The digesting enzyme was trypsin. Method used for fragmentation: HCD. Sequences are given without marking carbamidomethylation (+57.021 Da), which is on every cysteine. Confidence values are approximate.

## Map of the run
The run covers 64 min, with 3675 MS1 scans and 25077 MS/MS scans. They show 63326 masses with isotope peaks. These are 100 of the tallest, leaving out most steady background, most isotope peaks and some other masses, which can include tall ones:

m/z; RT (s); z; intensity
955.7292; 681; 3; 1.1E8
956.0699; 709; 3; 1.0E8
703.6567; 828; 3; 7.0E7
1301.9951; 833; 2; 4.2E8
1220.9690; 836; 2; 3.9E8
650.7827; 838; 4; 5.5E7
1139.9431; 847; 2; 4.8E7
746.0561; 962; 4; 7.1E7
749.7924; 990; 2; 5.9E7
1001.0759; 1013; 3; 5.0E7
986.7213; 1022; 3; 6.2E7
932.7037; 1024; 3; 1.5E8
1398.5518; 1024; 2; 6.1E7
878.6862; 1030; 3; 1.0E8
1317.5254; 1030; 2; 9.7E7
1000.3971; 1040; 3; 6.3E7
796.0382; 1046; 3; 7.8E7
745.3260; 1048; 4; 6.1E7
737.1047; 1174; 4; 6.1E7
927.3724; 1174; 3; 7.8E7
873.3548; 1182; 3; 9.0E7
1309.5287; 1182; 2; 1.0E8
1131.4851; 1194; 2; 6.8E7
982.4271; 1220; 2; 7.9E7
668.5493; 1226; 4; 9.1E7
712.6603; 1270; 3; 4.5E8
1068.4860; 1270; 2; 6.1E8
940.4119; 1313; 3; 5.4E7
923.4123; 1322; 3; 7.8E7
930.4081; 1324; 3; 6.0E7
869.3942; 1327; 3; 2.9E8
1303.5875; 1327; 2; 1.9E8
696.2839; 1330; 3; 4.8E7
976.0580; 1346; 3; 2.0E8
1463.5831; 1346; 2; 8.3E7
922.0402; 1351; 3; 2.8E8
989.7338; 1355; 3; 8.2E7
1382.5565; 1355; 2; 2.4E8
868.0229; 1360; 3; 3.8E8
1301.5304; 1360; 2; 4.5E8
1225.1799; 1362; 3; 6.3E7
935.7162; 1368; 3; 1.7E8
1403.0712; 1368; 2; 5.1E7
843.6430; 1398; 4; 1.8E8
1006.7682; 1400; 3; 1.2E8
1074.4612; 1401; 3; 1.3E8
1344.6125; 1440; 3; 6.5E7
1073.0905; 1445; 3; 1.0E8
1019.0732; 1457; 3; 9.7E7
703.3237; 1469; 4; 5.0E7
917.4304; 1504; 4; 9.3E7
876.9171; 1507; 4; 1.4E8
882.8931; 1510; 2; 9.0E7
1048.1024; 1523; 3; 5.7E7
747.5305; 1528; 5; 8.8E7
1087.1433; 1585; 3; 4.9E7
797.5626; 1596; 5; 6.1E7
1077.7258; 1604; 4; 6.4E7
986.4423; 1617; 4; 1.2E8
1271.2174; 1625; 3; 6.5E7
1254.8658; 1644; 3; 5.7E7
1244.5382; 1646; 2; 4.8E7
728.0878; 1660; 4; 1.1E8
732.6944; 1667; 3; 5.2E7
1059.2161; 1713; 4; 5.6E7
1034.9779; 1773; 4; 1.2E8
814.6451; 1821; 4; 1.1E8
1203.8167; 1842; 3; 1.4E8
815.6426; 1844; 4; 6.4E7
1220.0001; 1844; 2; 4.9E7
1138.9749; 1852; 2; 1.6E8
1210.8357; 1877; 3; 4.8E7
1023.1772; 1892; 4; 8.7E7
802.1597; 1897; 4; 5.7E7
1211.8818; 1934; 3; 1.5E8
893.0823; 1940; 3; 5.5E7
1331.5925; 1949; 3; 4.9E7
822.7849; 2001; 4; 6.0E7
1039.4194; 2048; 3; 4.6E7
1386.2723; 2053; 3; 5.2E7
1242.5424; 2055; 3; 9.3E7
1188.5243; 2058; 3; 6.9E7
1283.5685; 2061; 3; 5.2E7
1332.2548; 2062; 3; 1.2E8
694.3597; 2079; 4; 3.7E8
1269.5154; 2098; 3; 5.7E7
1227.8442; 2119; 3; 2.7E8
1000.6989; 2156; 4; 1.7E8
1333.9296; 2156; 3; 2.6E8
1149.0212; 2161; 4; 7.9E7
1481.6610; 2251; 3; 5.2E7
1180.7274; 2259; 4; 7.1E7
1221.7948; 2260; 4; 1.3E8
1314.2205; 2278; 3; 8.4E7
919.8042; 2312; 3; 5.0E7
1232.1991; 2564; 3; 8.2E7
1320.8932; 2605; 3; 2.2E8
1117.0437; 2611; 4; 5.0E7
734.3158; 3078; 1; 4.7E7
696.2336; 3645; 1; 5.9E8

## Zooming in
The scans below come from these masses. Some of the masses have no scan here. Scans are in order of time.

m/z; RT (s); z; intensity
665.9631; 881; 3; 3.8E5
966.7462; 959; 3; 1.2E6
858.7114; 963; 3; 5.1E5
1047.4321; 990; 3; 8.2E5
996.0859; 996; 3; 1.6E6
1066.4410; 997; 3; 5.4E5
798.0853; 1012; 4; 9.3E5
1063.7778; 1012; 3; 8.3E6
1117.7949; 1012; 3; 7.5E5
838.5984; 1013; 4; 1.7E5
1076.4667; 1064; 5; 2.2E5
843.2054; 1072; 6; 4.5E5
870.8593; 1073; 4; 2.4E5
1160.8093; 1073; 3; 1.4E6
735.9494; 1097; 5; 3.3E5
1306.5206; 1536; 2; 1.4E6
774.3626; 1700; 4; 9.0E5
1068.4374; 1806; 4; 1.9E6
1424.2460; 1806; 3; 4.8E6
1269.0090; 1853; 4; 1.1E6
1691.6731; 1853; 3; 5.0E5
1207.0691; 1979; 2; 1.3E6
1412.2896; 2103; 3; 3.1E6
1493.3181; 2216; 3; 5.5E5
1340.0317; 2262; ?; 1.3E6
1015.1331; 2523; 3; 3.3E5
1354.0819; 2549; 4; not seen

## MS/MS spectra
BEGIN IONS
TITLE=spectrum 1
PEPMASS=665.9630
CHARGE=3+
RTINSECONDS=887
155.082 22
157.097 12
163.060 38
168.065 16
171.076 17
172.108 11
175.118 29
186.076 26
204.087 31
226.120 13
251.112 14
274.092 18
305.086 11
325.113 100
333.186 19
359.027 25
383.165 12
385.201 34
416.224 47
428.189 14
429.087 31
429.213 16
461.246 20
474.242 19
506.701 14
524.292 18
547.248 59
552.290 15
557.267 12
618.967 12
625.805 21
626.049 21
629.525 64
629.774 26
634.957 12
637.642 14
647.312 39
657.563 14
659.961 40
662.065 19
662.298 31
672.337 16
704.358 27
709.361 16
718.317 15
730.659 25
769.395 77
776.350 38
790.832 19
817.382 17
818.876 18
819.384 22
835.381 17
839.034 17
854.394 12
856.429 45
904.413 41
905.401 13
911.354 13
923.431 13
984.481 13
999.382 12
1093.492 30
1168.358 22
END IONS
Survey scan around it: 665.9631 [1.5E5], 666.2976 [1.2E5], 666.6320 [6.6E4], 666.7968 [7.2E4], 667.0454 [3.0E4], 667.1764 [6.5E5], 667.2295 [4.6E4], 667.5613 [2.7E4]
Identified fragments: a2 (172.108), y1 (175.118), y7^2+ (385.201), y4 (416.224), b9^2+ (506.701), p-18^3+ (659.961), y6 (672.337), y7 (769.395), b14^2+ (790.832), y8 (856.429), b8 (911.354), y9 (984.481)
Ranked matches:
1) AQHN[+0.9840]DSEQTQSPQQPGSR: 0.65
2) AQ[+0.9840]HNDSEQTQSPQQPGSR: 0.10
3) AQHNDSEQ[+0.9840]TQSPQQPGSR: 0.10
Same sequence; the site is what is uncertain.

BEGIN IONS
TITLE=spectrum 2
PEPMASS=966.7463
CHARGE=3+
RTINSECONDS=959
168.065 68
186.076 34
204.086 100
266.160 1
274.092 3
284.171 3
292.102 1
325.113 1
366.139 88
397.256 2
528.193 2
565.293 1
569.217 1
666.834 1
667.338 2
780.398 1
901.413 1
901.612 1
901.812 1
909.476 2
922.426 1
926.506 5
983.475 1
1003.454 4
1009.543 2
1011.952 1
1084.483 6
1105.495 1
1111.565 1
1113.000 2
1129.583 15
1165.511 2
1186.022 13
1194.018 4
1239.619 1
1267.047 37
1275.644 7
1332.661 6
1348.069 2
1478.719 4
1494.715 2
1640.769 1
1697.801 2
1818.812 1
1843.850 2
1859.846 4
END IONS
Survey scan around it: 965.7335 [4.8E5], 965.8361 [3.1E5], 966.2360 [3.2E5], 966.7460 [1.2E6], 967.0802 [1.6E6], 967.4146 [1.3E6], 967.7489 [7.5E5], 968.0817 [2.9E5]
Identified fragments: ox HexNAc-2H2O (168.065), ox HexNAc-H2O (186.076), ox HexNAc (204.086), y2-18 (266.160), y2 (284.171), ox HexHexNAc (366.139), y3 (397.256), ox Hex2HexNAc (528.193), Y1^2+ (565.293), Y2^2+ (666.834), Y2^2+ isotope (667.338), b7 (780.398), Y0 (926.506), Y1 (1129.583), Y1+Fuc (1275.644), Y2 (1332.661), Y2+Fuc (1478.719), Y3 (1494.715), Y5 (1818.812)
Ranked matches:
1) NQSSLLHK with an N-glycan of about 1972 Da, composition not settled: 0.90

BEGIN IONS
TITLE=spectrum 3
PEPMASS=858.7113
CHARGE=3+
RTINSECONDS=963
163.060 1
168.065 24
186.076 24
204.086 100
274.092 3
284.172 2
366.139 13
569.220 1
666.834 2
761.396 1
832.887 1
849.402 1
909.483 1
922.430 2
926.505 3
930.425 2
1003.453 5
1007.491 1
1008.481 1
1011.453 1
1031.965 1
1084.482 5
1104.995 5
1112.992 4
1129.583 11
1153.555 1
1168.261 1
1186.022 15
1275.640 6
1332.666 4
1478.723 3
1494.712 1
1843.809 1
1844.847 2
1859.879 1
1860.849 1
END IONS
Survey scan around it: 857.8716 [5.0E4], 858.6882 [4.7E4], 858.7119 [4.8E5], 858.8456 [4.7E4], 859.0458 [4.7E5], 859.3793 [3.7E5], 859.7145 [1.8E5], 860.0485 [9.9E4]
Identified fragments: no ion series assigned
Ranked matches: none found

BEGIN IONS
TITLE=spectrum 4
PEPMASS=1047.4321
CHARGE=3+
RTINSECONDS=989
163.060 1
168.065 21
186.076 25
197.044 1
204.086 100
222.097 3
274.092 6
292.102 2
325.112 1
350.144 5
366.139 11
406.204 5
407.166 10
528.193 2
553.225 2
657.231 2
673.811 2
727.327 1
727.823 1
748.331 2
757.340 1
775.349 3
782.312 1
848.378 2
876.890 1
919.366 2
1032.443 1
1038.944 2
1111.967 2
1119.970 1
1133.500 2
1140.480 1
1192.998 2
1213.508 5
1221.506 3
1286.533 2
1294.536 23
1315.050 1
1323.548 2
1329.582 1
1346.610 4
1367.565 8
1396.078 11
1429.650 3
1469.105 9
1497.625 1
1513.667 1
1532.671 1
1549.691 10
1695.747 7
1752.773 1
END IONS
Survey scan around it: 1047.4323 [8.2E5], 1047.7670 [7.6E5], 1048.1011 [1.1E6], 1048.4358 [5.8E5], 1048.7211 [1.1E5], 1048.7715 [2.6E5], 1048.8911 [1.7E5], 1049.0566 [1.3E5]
Identified fragments: ox HexNAc-2H2O (168.065), ox HexNAc-H2O (186.076), ox HexNAc (204.086), ox HexHexNAc (366.139), y4 (406.204), ox Hex2HexNAc (528.193), Y0^2+ (673.811), Y1^2+ (775.349), y7 (782.312), Y1+Fuc^2+ (848.378), Y2^2+ (876.890), y8 (919.366), y9 (1032.443), Y4^2+ (1038.944), Y5^2+ (1119.970), y10 (1133.500), Y0 (1346.610), Y1 (1549.691), Y1+Fuc (1695.747), Y2 (1752.773)
Ranked matches:
1) NVTLHCTDGSSR with an N-glycan of about 1794 Da, composition not settled: 0.90

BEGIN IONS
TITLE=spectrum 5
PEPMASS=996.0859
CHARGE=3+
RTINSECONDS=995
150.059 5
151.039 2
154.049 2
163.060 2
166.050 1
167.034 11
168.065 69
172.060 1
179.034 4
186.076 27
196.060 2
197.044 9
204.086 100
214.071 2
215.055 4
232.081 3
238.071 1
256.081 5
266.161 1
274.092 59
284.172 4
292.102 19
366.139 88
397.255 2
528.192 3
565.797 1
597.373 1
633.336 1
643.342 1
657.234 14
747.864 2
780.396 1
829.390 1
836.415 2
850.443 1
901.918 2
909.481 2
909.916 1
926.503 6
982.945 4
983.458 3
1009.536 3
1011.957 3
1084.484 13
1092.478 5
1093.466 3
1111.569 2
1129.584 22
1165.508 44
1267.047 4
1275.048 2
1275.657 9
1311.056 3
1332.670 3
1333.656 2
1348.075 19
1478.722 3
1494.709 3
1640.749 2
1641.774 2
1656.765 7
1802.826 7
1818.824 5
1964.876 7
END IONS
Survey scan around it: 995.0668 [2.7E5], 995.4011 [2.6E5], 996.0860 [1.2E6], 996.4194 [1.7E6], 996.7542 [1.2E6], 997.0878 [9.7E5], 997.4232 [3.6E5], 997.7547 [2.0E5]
Identified fragments: ox HexNAc-2H2O (168.065), ox HexNAc-H2O (186.076), ox HexNAc (204.086), y2-18 (266.161), ox NeuAc-H2O (274.092), y2 (284.172), ox NeuAc (292.102), ox HexHexNAc (366.139), y3 (397.255), ox Hex2HexNAc (528.192), y5 (597.373), b6 (643.342), ox HexHexNAcNeuAc (657.234), Y3^2+ (747.864), b7 (780.396), Y5^2+ (909.916), Y0 (926.503), Y1 (1129.584), Y2 (1332.670), Y2+Fuc (1478.722), Y3 (1494.709), Y4 (1656.765), Y5 (1818.824)
Ranked matches:
1) N[+2059.7349]QSSLLHK: 0.90

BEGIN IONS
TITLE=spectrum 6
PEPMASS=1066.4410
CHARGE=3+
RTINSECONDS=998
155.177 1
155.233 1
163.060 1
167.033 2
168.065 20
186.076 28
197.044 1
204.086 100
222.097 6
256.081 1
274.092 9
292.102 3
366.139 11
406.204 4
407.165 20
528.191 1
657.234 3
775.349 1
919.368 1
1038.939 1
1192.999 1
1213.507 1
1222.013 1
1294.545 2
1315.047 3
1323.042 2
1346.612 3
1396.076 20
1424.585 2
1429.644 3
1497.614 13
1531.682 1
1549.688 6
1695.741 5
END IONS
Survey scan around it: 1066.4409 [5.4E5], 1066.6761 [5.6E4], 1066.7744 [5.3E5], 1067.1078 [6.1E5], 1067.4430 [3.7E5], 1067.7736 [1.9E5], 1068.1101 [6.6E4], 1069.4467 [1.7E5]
Identified fragments: no ion series assigned
Ranked matches: no peptide assigned

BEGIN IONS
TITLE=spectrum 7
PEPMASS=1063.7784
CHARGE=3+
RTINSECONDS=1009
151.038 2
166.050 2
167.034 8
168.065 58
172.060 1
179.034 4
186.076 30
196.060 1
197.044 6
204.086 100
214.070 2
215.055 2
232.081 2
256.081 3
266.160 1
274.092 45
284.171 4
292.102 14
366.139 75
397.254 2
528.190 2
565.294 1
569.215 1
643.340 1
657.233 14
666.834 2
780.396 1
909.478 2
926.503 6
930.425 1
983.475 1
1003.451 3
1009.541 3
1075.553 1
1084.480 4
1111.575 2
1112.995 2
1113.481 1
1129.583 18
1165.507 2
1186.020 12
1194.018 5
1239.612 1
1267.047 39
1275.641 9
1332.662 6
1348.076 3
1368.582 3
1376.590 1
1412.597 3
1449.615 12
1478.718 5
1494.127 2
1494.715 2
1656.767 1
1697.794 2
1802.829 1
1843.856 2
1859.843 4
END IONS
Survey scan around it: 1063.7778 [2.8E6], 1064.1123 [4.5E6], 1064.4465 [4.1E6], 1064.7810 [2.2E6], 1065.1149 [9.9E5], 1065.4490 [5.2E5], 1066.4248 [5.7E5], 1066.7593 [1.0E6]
Identified fragments: ox HexNAc-2H2O (168.065), ox HexNAc-H2O (186.076), ox HexNAc (204.086), y2-18 (266.160), ox NeuAc-H2O (274.092), y2 (284.171), ox NeuAc (292.102), ox HexHexNAc (366.139), y3 (397.254), ox Hex2HexNAc (528.190), Y1^2+ (565.294), b6 (643.340), ox HexHexNAcNeuAc (657.233), Y2^2+ (666.834), b7 (780.396), Y0 (926.503), Y1 (1129.583), Y1+Fuc (1275.641), Y2 (1332.662), Y2+Fuc (1478.718), Y3 (1494.715), Y4 (1656.767)
Ranked matches:
1) N[+2262.8143]QSSLLHK: 0.90

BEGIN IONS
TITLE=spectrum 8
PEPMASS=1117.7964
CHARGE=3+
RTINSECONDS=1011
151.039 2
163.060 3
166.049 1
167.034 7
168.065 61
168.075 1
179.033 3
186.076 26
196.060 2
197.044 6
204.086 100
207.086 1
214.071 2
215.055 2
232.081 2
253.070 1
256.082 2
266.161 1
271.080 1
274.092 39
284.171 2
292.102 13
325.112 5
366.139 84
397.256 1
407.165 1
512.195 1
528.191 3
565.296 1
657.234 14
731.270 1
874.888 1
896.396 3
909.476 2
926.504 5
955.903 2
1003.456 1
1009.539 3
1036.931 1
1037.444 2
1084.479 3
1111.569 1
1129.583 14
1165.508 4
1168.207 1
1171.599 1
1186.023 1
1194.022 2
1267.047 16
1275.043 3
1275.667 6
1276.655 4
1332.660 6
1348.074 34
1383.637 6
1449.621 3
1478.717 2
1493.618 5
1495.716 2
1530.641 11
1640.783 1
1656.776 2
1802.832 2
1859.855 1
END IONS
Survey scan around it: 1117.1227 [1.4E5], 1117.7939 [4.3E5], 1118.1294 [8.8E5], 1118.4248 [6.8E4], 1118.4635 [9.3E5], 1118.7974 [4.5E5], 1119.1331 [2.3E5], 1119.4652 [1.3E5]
Identified fragments: ox HexNAc-2H2O (168.065), ox HexNAc-H2O (186.076), ox HexNAc (204.086), y2-18 (266.161), ox NeuAc-H2O (274.092), y2 (284.171), ox NeuAc (292.102), ox HexHexNAc (366.139), y3 (397.256), ox HexHexNAcFuc (512.195), ox Hex2HexNAc (528.191), Y1^2+ (565.296), ox HexHexNAcNeuAc (657.234), Y0 (926.504), Y1 (1129.583), Y1+Fuc (1275.667), Y2 (1332.660), Y2+Fuc (1478.717), Y4 (1656.776)
Ranked matches:
1) N[+2424.8671]QSSLLHK: 0.90

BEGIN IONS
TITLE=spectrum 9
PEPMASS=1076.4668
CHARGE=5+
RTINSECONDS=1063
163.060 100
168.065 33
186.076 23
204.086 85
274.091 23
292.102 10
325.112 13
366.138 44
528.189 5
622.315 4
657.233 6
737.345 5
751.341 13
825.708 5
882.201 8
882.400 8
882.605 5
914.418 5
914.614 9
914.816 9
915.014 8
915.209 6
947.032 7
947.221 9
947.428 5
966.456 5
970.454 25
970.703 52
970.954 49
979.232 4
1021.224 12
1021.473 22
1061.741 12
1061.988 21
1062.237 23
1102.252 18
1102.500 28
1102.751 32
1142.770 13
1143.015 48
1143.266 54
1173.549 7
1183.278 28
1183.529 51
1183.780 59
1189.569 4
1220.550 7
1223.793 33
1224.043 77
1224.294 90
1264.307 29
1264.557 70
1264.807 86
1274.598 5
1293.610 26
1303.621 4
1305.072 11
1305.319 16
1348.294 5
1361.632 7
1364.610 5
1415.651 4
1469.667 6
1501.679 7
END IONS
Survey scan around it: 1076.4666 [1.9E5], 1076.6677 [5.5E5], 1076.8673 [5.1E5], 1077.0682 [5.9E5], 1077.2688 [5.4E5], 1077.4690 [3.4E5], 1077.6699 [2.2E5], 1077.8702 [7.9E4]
Identified fragments: no ion series assigned
Ranked matches: none found

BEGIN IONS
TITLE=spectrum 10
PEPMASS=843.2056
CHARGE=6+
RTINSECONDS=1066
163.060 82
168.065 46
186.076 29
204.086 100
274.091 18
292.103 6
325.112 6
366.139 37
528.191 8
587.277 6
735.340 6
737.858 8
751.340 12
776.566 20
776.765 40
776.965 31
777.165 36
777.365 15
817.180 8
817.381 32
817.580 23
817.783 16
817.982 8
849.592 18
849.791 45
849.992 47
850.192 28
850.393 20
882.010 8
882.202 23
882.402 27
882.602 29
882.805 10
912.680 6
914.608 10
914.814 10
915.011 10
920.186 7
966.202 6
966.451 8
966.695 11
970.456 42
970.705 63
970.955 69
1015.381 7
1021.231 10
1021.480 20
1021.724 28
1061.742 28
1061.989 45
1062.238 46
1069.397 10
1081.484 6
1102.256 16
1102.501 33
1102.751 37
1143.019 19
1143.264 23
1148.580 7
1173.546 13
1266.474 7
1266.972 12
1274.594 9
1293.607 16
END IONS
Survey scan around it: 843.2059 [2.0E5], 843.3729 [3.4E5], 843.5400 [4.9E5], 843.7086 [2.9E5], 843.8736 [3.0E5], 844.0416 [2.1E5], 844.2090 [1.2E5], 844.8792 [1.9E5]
Identified fragments: no ion series assigned
Ranked matches: unknown

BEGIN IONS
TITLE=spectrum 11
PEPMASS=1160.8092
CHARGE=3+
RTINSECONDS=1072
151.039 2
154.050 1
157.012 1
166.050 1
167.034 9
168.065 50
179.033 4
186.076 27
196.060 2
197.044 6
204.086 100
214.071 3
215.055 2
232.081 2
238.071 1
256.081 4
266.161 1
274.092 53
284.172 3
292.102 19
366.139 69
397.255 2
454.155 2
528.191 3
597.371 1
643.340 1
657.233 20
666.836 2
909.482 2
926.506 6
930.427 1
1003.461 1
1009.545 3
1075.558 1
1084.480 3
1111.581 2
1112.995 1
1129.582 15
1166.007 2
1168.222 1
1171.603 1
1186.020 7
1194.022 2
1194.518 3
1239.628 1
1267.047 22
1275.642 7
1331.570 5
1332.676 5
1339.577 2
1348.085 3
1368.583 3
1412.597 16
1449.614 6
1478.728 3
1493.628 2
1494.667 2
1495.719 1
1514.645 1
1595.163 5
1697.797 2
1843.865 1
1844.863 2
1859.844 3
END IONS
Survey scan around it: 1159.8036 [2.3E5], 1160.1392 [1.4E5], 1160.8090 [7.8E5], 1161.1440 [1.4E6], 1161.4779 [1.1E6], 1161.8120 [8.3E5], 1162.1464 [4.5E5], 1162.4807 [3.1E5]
Identified fragments: ox HexNAc-2H2O (168.065), ox HexNAc-H2O (186.076), ox HexNAc (204.086), y2-18 (266.161), ox NeuAc-H2O (274.092), y2 (284.172), ox NeuAc (292.102), ox HexHexNAc (366.139), y3 (397.255), ox Hex2HexNAc (528.191), y5 (597.371), b6 (643.340), ox HexHexNAcNeuAc (657.233), Y2^2+ (666.836), Y0 (926.506), Y1 (1129.582), Y1+Fuc (1275.642), Y2 (1332.676), Y2+Fuc (1478.728)
Ranked matches:
1) N[+2553.9097]QSSLLHK: 0.90

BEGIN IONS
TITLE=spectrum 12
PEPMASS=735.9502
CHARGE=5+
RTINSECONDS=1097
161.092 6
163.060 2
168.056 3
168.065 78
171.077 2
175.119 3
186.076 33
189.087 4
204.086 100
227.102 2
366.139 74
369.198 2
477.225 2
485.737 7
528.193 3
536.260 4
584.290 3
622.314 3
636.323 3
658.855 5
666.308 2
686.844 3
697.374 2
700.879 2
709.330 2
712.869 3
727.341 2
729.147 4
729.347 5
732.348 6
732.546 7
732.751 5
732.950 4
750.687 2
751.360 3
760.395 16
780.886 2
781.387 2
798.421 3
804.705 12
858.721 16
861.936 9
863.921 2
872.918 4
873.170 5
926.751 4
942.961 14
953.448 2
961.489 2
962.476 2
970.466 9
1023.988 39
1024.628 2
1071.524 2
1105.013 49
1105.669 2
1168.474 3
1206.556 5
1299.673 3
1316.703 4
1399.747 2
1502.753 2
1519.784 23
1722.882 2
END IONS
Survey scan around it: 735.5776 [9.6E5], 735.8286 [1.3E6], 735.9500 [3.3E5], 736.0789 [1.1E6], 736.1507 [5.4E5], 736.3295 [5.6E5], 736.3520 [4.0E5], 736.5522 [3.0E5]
Identified fragments: a2 (161.092), b2-18 (171.077), y1 (175.119), b2 (189.087), y9-17^2+ (477.225), y9^2+ (485.737), y10^2+ (536.260), y11-17^2+ (584.290), y6 (622.314), y12^2+ (636.323), y13^2+ (686.844), p-18^5+ (732.348), p-17^5+ (732.546), p-17^5+ isotope (732.751), p-17^5+ 2nd isotope (732.950), y15^2+ (780.886), y15^2+ isotope (781.387), y9-17 (953.448), y9 (970.466), y10 (1071.524)
Ranked matches:
1) TSTSLHSHTSSTHHPEVTSTSTTSITPNHTSTGTR: 0.60
2) something else: 0.40

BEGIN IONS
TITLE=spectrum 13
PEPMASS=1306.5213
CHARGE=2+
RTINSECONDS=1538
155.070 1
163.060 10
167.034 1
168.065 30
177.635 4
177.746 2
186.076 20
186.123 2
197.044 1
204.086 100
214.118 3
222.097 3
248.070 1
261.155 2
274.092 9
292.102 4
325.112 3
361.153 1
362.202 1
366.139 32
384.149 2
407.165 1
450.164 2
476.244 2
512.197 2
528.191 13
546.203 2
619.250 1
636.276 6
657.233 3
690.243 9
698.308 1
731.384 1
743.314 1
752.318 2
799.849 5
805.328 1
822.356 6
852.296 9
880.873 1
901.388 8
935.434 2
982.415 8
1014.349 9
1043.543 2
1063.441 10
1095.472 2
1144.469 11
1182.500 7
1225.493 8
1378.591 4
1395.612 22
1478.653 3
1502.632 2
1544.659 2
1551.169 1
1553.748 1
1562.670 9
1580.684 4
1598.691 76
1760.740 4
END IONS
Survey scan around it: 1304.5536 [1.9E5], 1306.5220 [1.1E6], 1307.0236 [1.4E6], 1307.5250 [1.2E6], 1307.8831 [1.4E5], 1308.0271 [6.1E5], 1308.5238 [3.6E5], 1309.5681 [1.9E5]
Identified fragments: ox HexNAc-2H2O (168.065), ox HexNAc-H2O (186.076), a2 (186.123), ox HexNAc (204.086), b2 (214.118), internal SC (248.070), y2 (261.155), internal SCL (361.153), y3 (362.202), ox HexHexNAc (366.139), y4 (476.244), ox Hex2HexNAc (528.191), y5-17 (619.250), y5 (636.276), Y0^2+ (698.308), b6-17 (743.314), Y1^2+ (799.849), y6-17 (805.328), y6 (822.356), Y2^2+ (901.388), y7 (935.434), Y3^2+ (982.415), Y4^2+ (1063.441), y8 (1095.472), Y5^2+ (1144.469), y9 (1182.500), Y0 (1395.612), Y1 (1598.691)
Ranked matches:
1) NVSCLWCNTNK plus an N-glycan near 1216 Da; its composition is open: 0.90

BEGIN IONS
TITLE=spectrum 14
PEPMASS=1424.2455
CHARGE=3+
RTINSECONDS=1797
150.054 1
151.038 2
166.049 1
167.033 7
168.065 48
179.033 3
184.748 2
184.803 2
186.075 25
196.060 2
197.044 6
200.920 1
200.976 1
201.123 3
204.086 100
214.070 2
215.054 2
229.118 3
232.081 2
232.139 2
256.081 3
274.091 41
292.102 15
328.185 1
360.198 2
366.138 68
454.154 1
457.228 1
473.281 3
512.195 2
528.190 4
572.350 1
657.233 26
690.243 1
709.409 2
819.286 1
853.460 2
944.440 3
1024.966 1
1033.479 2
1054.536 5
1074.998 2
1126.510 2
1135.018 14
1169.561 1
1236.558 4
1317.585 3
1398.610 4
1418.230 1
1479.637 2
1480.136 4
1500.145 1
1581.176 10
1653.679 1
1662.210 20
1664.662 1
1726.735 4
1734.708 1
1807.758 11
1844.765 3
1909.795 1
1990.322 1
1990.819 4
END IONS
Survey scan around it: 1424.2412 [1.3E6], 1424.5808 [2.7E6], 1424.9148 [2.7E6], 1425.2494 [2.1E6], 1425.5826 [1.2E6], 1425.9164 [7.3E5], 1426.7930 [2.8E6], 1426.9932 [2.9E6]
Identified fragments: ox HexNAc-2H2O (168.065), ox HexNAc-H2O (186.075), a2 (201.123), ox HexNAc (204.086), b2 (229.118), y2 (232.139), ox NeuAc-H2O (274.091), ox NeuAc (292.102), b3 (328.185), y3 (360.198), ox HexHexNAc (366.138), b4 (457.228), y4 (473.281), ox Hex2HexNAc (528.190), y5 (572.350), ox HexHexNAcNeuAc (657.233), y6 (709.409), y8 (853.460), Y0^2+ (1033.479), y10 (1054.536), Y1^2+ (1135.018), y11 (1169.561), Y2^2+ (1236.558), Y3^2+ (1317.585), Y4^2+ (1398.610), Y5^2+ (1479.637), Y5^2+ isotope (1480.136)
Ranked matches:
1) DIVEYYNDSNGSHVLQGR, glycosylated (about 2205 Da of glycan, composition uncertain): 0.90

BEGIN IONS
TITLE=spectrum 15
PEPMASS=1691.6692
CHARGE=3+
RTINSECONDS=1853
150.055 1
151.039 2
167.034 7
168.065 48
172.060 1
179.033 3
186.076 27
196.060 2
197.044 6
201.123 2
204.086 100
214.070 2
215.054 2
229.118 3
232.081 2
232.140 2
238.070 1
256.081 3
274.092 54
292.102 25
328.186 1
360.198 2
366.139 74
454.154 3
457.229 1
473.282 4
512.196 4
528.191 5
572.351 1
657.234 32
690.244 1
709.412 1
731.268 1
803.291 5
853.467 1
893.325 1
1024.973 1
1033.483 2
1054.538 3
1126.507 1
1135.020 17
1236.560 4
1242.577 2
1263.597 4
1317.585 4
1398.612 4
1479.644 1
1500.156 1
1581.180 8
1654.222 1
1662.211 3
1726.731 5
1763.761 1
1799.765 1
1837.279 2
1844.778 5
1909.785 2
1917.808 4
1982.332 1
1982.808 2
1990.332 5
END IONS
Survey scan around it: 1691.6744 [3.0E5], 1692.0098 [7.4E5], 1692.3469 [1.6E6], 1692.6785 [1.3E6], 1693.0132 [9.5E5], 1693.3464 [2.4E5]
Identified fragments: ox HexNAc-2H2O (168.065), ox HexNAc-H2O (186.076), a2 (201.123), ox HexNAc (204.086), b2 (229.118), y2 (232.140), ox NeuAc-H2O (274.092), ox NeuAc (292.102), b3 (328.186), y3 (360.198), ox HexHexNAc (366.139), b4 (457.229), y4 (473.282), ox HexHexNAcFuc (512.196), ox Hex2HexNAc (528.191), y5 (572.351), ox HexHexNAcNeuAc (657.234), y6 (709.412), y8 (853.467), Y0^2+ (1033.483), y10 (1054.538), Y1^2+ (1135.020), Y2^2+ (1236.560), Y3^2+ (1317.585), Y4^2+ (1398.612), Y5^2+ (1479.644)
Ranked matches:
1) DIVEYYNDSNGSHVLQGR and an N-glycan of composition HexNAc5Hex6Fuc1NeuAc3 (+3007.058 Da), position not fixed by the fragments: 0.90

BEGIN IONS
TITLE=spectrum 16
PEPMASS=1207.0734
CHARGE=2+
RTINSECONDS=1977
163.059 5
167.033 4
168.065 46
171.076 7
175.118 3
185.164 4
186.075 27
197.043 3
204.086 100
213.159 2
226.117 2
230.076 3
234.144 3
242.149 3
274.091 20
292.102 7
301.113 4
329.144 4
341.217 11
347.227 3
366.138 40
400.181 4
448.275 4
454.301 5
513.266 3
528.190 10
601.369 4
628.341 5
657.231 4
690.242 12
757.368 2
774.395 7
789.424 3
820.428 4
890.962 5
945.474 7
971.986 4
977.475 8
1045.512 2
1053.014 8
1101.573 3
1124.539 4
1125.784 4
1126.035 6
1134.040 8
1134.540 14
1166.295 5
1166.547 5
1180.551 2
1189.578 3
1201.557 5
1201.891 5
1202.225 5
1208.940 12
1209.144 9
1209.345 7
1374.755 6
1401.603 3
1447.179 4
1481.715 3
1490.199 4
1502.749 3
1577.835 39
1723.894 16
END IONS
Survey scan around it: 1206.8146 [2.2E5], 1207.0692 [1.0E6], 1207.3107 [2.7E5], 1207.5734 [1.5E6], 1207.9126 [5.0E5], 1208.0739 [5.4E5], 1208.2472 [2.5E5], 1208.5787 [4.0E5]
Identified fragments: ox HexNAc-2H2O (168.065), a2 (185.164), ox HexNAc-H2O (186.075), ox HexNAc (204.086), b2 (213.159), internal ND (230.076), internal QL (242.149), b3 (341.217), y3 (347.227), ox HexHexNAc (366.138), y4 (448.275), b4 (454.301), ox Hex2HexNAc (528.190), b5 (601.369), y7-17 (757.368), y7 (774.395), Y1^2+ (789.424), Y2^2+ (890.962), Y3^2+ (971.986), Y4^2+ (1053.014), Y5^2+ (1134.040), Y5^2+ isotope (1134.540), Y0 (1374.755), Y1 (1577.835), Y1+Fuc (1723.894)
Ranked matches:
1) LVQLFPNDTSLK plus an N-glycan near 1038 Da; its composition is open: 0.90

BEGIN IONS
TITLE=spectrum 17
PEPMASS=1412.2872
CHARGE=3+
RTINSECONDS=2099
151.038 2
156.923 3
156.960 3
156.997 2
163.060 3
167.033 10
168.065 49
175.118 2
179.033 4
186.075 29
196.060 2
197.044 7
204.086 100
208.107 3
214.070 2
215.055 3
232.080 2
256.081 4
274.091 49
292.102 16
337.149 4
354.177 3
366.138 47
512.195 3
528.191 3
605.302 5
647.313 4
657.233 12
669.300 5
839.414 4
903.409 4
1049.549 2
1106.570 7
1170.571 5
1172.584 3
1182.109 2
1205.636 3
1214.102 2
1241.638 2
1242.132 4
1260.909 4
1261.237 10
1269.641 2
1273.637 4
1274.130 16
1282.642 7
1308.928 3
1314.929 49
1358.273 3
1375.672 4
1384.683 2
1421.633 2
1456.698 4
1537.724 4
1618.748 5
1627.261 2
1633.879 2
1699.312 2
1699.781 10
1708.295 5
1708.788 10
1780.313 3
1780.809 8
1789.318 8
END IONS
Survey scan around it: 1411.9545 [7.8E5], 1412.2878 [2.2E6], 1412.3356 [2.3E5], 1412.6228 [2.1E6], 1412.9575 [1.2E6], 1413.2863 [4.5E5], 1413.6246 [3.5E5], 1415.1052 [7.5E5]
Identified fragments: ox HexNAc-2H2O (168.065), y1 (175.118), ox HexNAc-H2O (186.075), ox HexNAc (204.086), b2-18 (208.107), b3-17 (337.149), b3 (354.177), ox HexHexNAc (366.138), ox HexHexNAcFuc (512.195), ox Hex2HexNAc (528.191), y5-64 (605.302), b6-17 (647.313), y5 (669.300), y7-64 (839.414), y7 (903.409), y9-64 (1049.549), y10-64 (1106.570), y10 (1170.571), y11-64 (1205.636), y11 (1269.641), Y1^2+ (1282.642), Y5^2+ (1627.261)
Ranked matches:
1) QPQPNVSELVVGPLPHPSYM[+15.9949]R plus an N-glycan near 1874 Da; its composition is open: 0.90

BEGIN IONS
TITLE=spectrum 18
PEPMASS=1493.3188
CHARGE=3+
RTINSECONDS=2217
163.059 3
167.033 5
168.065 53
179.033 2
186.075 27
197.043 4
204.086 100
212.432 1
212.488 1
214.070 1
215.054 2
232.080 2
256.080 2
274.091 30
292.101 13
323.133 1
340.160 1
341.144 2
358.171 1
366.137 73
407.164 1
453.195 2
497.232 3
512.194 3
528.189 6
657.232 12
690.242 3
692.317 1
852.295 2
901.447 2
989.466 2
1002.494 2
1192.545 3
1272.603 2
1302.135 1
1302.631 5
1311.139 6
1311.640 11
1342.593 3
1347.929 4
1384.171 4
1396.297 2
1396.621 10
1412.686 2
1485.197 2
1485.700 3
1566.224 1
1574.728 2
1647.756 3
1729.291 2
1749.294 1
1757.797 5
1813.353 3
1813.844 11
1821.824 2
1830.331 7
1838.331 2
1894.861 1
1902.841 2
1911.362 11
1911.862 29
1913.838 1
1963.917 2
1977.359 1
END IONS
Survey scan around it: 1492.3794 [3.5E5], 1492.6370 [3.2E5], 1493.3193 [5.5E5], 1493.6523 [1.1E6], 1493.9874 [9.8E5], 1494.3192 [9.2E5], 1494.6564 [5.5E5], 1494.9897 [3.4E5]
Identified fragments: no ion series assigned
Ranked matches: unidentified

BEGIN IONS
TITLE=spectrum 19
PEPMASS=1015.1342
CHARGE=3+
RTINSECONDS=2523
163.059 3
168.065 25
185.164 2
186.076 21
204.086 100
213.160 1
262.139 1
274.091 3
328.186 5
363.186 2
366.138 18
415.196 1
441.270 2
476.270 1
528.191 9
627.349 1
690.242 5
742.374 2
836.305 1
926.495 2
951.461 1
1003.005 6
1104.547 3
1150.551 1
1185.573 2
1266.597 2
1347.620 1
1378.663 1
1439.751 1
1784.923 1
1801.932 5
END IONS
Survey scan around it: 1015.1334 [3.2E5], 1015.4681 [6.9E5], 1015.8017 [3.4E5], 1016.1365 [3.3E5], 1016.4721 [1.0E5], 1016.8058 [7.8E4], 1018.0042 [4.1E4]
Identified fragments: ox HexNAc-2H2O (168.065), a2 (185.164), ox HexNAc-H2O (186.076), ox HexNAc (204.086), b2 (213.160), y2 (262.139), b3 (328.186), y3 (363.186), ox HexHexNAc (366.138), internal DLW (415.196), b4 (441.270), y4 (476.270), ox Hex2HexNAc (528.191), b5 (627.349), b6 (742.374), b8 (926.495), Y1^2+ (1003.005), Y2^2+ (1104.547), Y3^2+ (1185.573), Y4^2+ (1266.597), Y5^2+ (1347.620), b13 (1439.751), Y0 (1801.932)
Ranked matches:
1) VIDLWDLAQSANLTDK plus an N-glycan near 1241 Da; its composition is open: 0.90

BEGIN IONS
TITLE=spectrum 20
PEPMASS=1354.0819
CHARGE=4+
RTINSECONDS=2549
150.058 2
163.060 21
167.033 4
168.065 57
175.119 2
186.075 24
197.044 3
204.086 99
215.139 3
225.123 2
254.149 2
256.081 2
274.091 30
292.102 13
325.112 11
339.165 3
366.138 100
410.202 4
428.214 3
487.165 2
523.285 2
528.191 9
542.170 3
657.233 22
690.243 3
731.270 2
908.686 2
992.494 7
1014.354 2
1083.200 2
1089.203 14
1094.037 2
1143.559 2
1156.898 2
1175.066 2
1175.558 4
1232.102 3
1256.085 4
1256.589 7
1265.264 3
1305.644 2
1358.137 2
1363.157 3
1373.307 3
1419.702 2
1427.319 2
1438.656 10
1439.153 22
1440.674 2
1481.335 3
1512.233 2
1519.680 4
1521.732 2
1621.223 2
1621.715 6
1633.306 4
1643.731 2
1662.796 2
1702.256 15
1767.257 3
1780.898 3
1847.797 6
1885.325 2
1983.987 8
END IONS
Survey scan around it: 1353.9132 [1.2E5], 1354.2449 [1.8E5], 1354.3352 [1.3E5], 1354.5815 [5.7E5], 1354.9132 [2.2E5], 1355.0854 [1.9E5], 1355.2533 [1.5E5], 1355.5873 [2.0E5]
Identified fragments: no ion series assigned
Ranked matches: unidentified

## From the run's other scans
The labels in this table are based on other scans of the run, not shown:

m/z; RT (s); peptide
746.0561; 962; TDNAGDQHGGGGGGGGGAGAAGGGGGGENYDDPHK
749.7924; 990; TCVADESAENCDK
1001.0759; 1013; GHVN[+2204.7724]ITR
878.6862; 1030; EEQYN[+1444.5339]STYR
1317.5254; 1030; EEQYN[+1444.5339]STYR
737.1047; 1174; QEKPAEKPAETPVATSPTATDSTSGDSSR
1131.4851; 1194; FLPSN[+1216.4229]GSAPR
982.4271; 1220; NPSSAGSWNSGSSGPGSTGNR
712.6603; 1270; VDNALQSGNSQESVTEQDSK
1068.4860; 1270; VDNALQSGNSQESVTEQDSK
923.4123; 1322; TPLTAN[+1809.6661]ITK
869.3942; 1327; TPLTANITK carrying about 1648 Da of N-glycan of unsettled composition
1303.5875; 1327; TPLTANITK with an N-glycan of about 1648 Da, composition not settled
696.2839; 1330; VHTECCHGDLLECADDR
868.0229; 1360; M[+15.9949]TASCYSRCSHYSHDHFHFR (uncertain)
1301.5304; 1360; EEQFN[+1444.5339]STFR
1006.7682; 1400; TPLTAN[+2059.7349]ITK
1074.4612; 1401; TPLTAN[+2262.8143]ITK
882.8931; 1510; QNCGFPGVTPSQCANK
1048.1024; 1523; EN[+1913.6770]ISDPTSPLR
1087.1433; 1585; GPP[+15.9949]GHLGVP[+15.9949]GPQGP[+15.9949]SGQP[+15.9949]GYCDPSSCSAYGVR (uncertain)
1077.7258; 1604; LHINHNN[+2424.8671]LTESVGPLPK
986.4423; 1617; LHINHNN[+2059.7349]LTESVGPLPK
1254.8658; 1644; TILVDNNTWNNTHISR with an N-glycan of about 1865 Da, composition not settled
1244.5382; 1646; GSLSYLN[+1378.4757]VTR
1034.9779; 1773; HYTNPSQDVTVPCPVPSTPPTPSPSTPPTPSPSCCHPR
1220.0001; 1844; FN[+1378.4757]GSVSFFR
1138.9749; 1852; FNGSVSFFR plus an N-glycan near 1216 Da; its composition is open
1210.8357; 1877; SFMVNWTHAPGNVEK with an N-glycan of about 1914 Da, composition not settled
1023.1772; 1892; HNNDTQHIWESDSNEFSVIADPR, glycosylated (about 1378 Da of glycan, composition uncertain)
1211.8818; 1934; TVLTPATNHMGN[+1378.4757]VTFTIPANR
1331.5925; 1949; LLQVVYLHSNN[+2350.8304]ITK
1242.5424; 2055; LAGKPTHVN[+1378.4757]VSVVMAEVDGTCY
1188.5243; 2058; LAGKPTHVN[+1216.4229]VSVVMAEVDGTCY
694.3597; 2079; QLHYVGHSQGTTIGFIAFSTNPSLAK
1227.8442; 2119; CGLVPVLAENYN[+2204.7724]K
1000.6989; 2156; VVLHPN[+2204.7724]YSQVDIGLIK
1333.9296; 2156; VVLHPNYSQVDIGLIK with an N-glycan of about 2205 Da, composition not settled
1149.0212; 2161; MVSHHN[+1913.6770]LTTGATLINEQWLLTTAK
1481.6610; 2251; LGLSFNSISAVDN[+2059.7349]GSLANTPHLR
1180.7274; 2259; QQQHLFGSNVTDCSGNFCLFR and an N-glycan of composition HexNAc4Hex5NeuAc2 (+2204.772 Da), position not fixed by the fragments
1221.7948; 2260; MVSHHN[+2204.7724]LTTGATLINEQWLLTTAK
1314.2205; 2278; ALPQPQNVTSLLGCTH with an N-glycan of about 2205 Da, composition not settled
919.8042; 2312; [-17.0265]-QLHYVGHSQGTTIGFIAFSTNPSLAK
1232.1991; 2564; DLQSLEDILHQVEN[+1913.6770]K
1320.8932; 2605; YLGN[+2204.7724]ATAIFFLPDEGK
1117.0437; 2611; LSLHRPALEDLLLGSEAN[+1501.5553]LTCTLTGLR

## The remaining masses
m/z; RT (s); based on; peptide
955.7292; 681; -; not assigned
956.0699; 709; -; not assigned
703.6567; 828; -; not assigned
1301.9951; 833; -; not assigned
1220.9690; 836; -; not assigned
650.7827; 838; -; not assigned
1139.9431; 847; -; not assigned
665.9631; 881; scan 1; AQHN[+0.9840]DSEQTQSPQQPGSR (site uncertain)
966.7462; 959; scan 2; NQSSLLHK with an N-glycan of about 1972 Da, composition not settled
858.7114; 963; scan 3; not assigned
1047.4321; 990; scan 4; NVTLHCTDGSSR plus an N-glycan near 1794 Da; its composition is open
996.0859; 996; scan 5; N[+2059.7349]QSSLLHK
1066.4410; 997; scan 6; not assigned
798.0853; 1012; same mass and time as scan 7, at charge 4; N[+2262.8143]QSSLLHK
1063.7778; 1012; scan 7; N[+2262.8143]QSSLLHK
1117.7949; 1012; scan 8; N[+2424.8671]QSSLLHK
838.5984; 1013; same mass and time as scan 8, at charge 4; N[+2424.8671]QSSLLHK
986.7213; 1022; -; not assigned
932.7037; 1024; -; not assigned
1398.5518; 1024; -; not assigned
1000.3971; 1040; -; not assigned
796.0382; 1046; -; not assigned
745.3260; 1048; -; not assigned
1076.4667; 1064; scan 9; not assigned
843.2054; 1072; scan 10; not assigned
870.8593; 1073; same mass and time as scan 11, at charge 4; N[+2553.9097]QSSLLHK
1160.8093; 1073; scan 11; N[+2553.9097]QSSLLHK
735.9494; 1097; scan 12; TSTSLHSHTSSTHHPEVTSTSTTSITPNHTSTGTR (uncertain)
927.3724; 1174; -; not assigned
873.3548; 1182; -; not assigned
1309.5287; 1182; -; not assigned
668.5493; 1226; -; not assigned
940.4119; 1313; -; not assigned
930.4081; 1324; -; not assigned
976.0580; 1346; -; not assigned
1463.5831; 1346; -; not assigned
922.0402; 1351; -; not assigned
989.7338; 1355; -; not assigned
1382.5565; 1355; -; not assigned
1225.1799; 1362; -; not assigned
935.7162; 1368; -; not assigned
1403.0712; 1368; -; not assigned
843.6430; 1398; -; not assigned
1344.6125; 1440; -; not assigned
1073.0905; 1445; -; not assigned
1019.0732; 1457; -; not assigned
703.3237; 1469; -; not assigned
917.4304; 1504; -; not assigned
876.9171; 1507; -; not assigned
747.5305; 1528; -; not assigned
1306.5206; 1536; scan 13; NVSCLWCNTNK plus an N-glycan near 1216 Da; its composition is open
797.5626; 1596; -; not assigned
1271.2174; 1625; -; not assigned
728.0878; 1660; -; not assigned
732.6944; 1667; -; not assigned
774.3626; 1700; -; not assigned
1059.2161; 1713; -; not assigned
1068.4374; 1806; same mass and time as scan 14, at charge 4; DIVEYYNDSNGSHVLQGR, glycosylated (about 2205 Da of glycan, composition uncertain)
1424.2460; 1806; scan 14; DIVEYYNDSNGSHVLQGR carrying about 2205 Da of N-glycan of unsettled composition
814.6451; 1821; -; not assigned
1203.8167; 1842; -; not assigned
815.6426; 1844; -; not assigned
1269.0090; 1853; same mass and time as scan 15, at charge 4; DIVEYYNDSNGSHVLQGR plus an N-glycan of composition HexNAc5Hex6Fuc1NeuAc3 (+3007.058 Da), site not determined
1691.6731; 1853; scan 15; DIVEYYNDSNGSHVLQGR with an N-glycan of composition HexNAc5Hex6Fuc1NeuAc3 (+3007.058 Da) (unlocalised)
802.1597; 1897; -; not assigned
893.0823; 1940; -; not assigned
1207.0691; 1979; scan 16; LVQLFPNDTSLK, glycosylated (about 1038 Da of glycan, composition uncertain)
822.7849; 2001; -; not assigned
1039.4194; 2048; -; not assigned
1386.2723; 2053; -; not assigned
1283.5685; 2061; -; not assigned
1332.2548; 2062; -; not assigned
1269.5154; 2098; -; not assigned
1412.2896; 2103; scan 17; QPQPNVSELVVGPLPHPSYM[+15.9949]R plus an N-glycan near 1874 Da; its composition is open
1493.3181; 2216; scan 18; not assigned
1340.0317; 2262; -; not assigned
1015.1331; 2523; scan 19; VIDLWDLAQSANLTDK with an N-glycan of about 1241 Da, composition not settled
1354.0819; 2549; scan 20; not assigned
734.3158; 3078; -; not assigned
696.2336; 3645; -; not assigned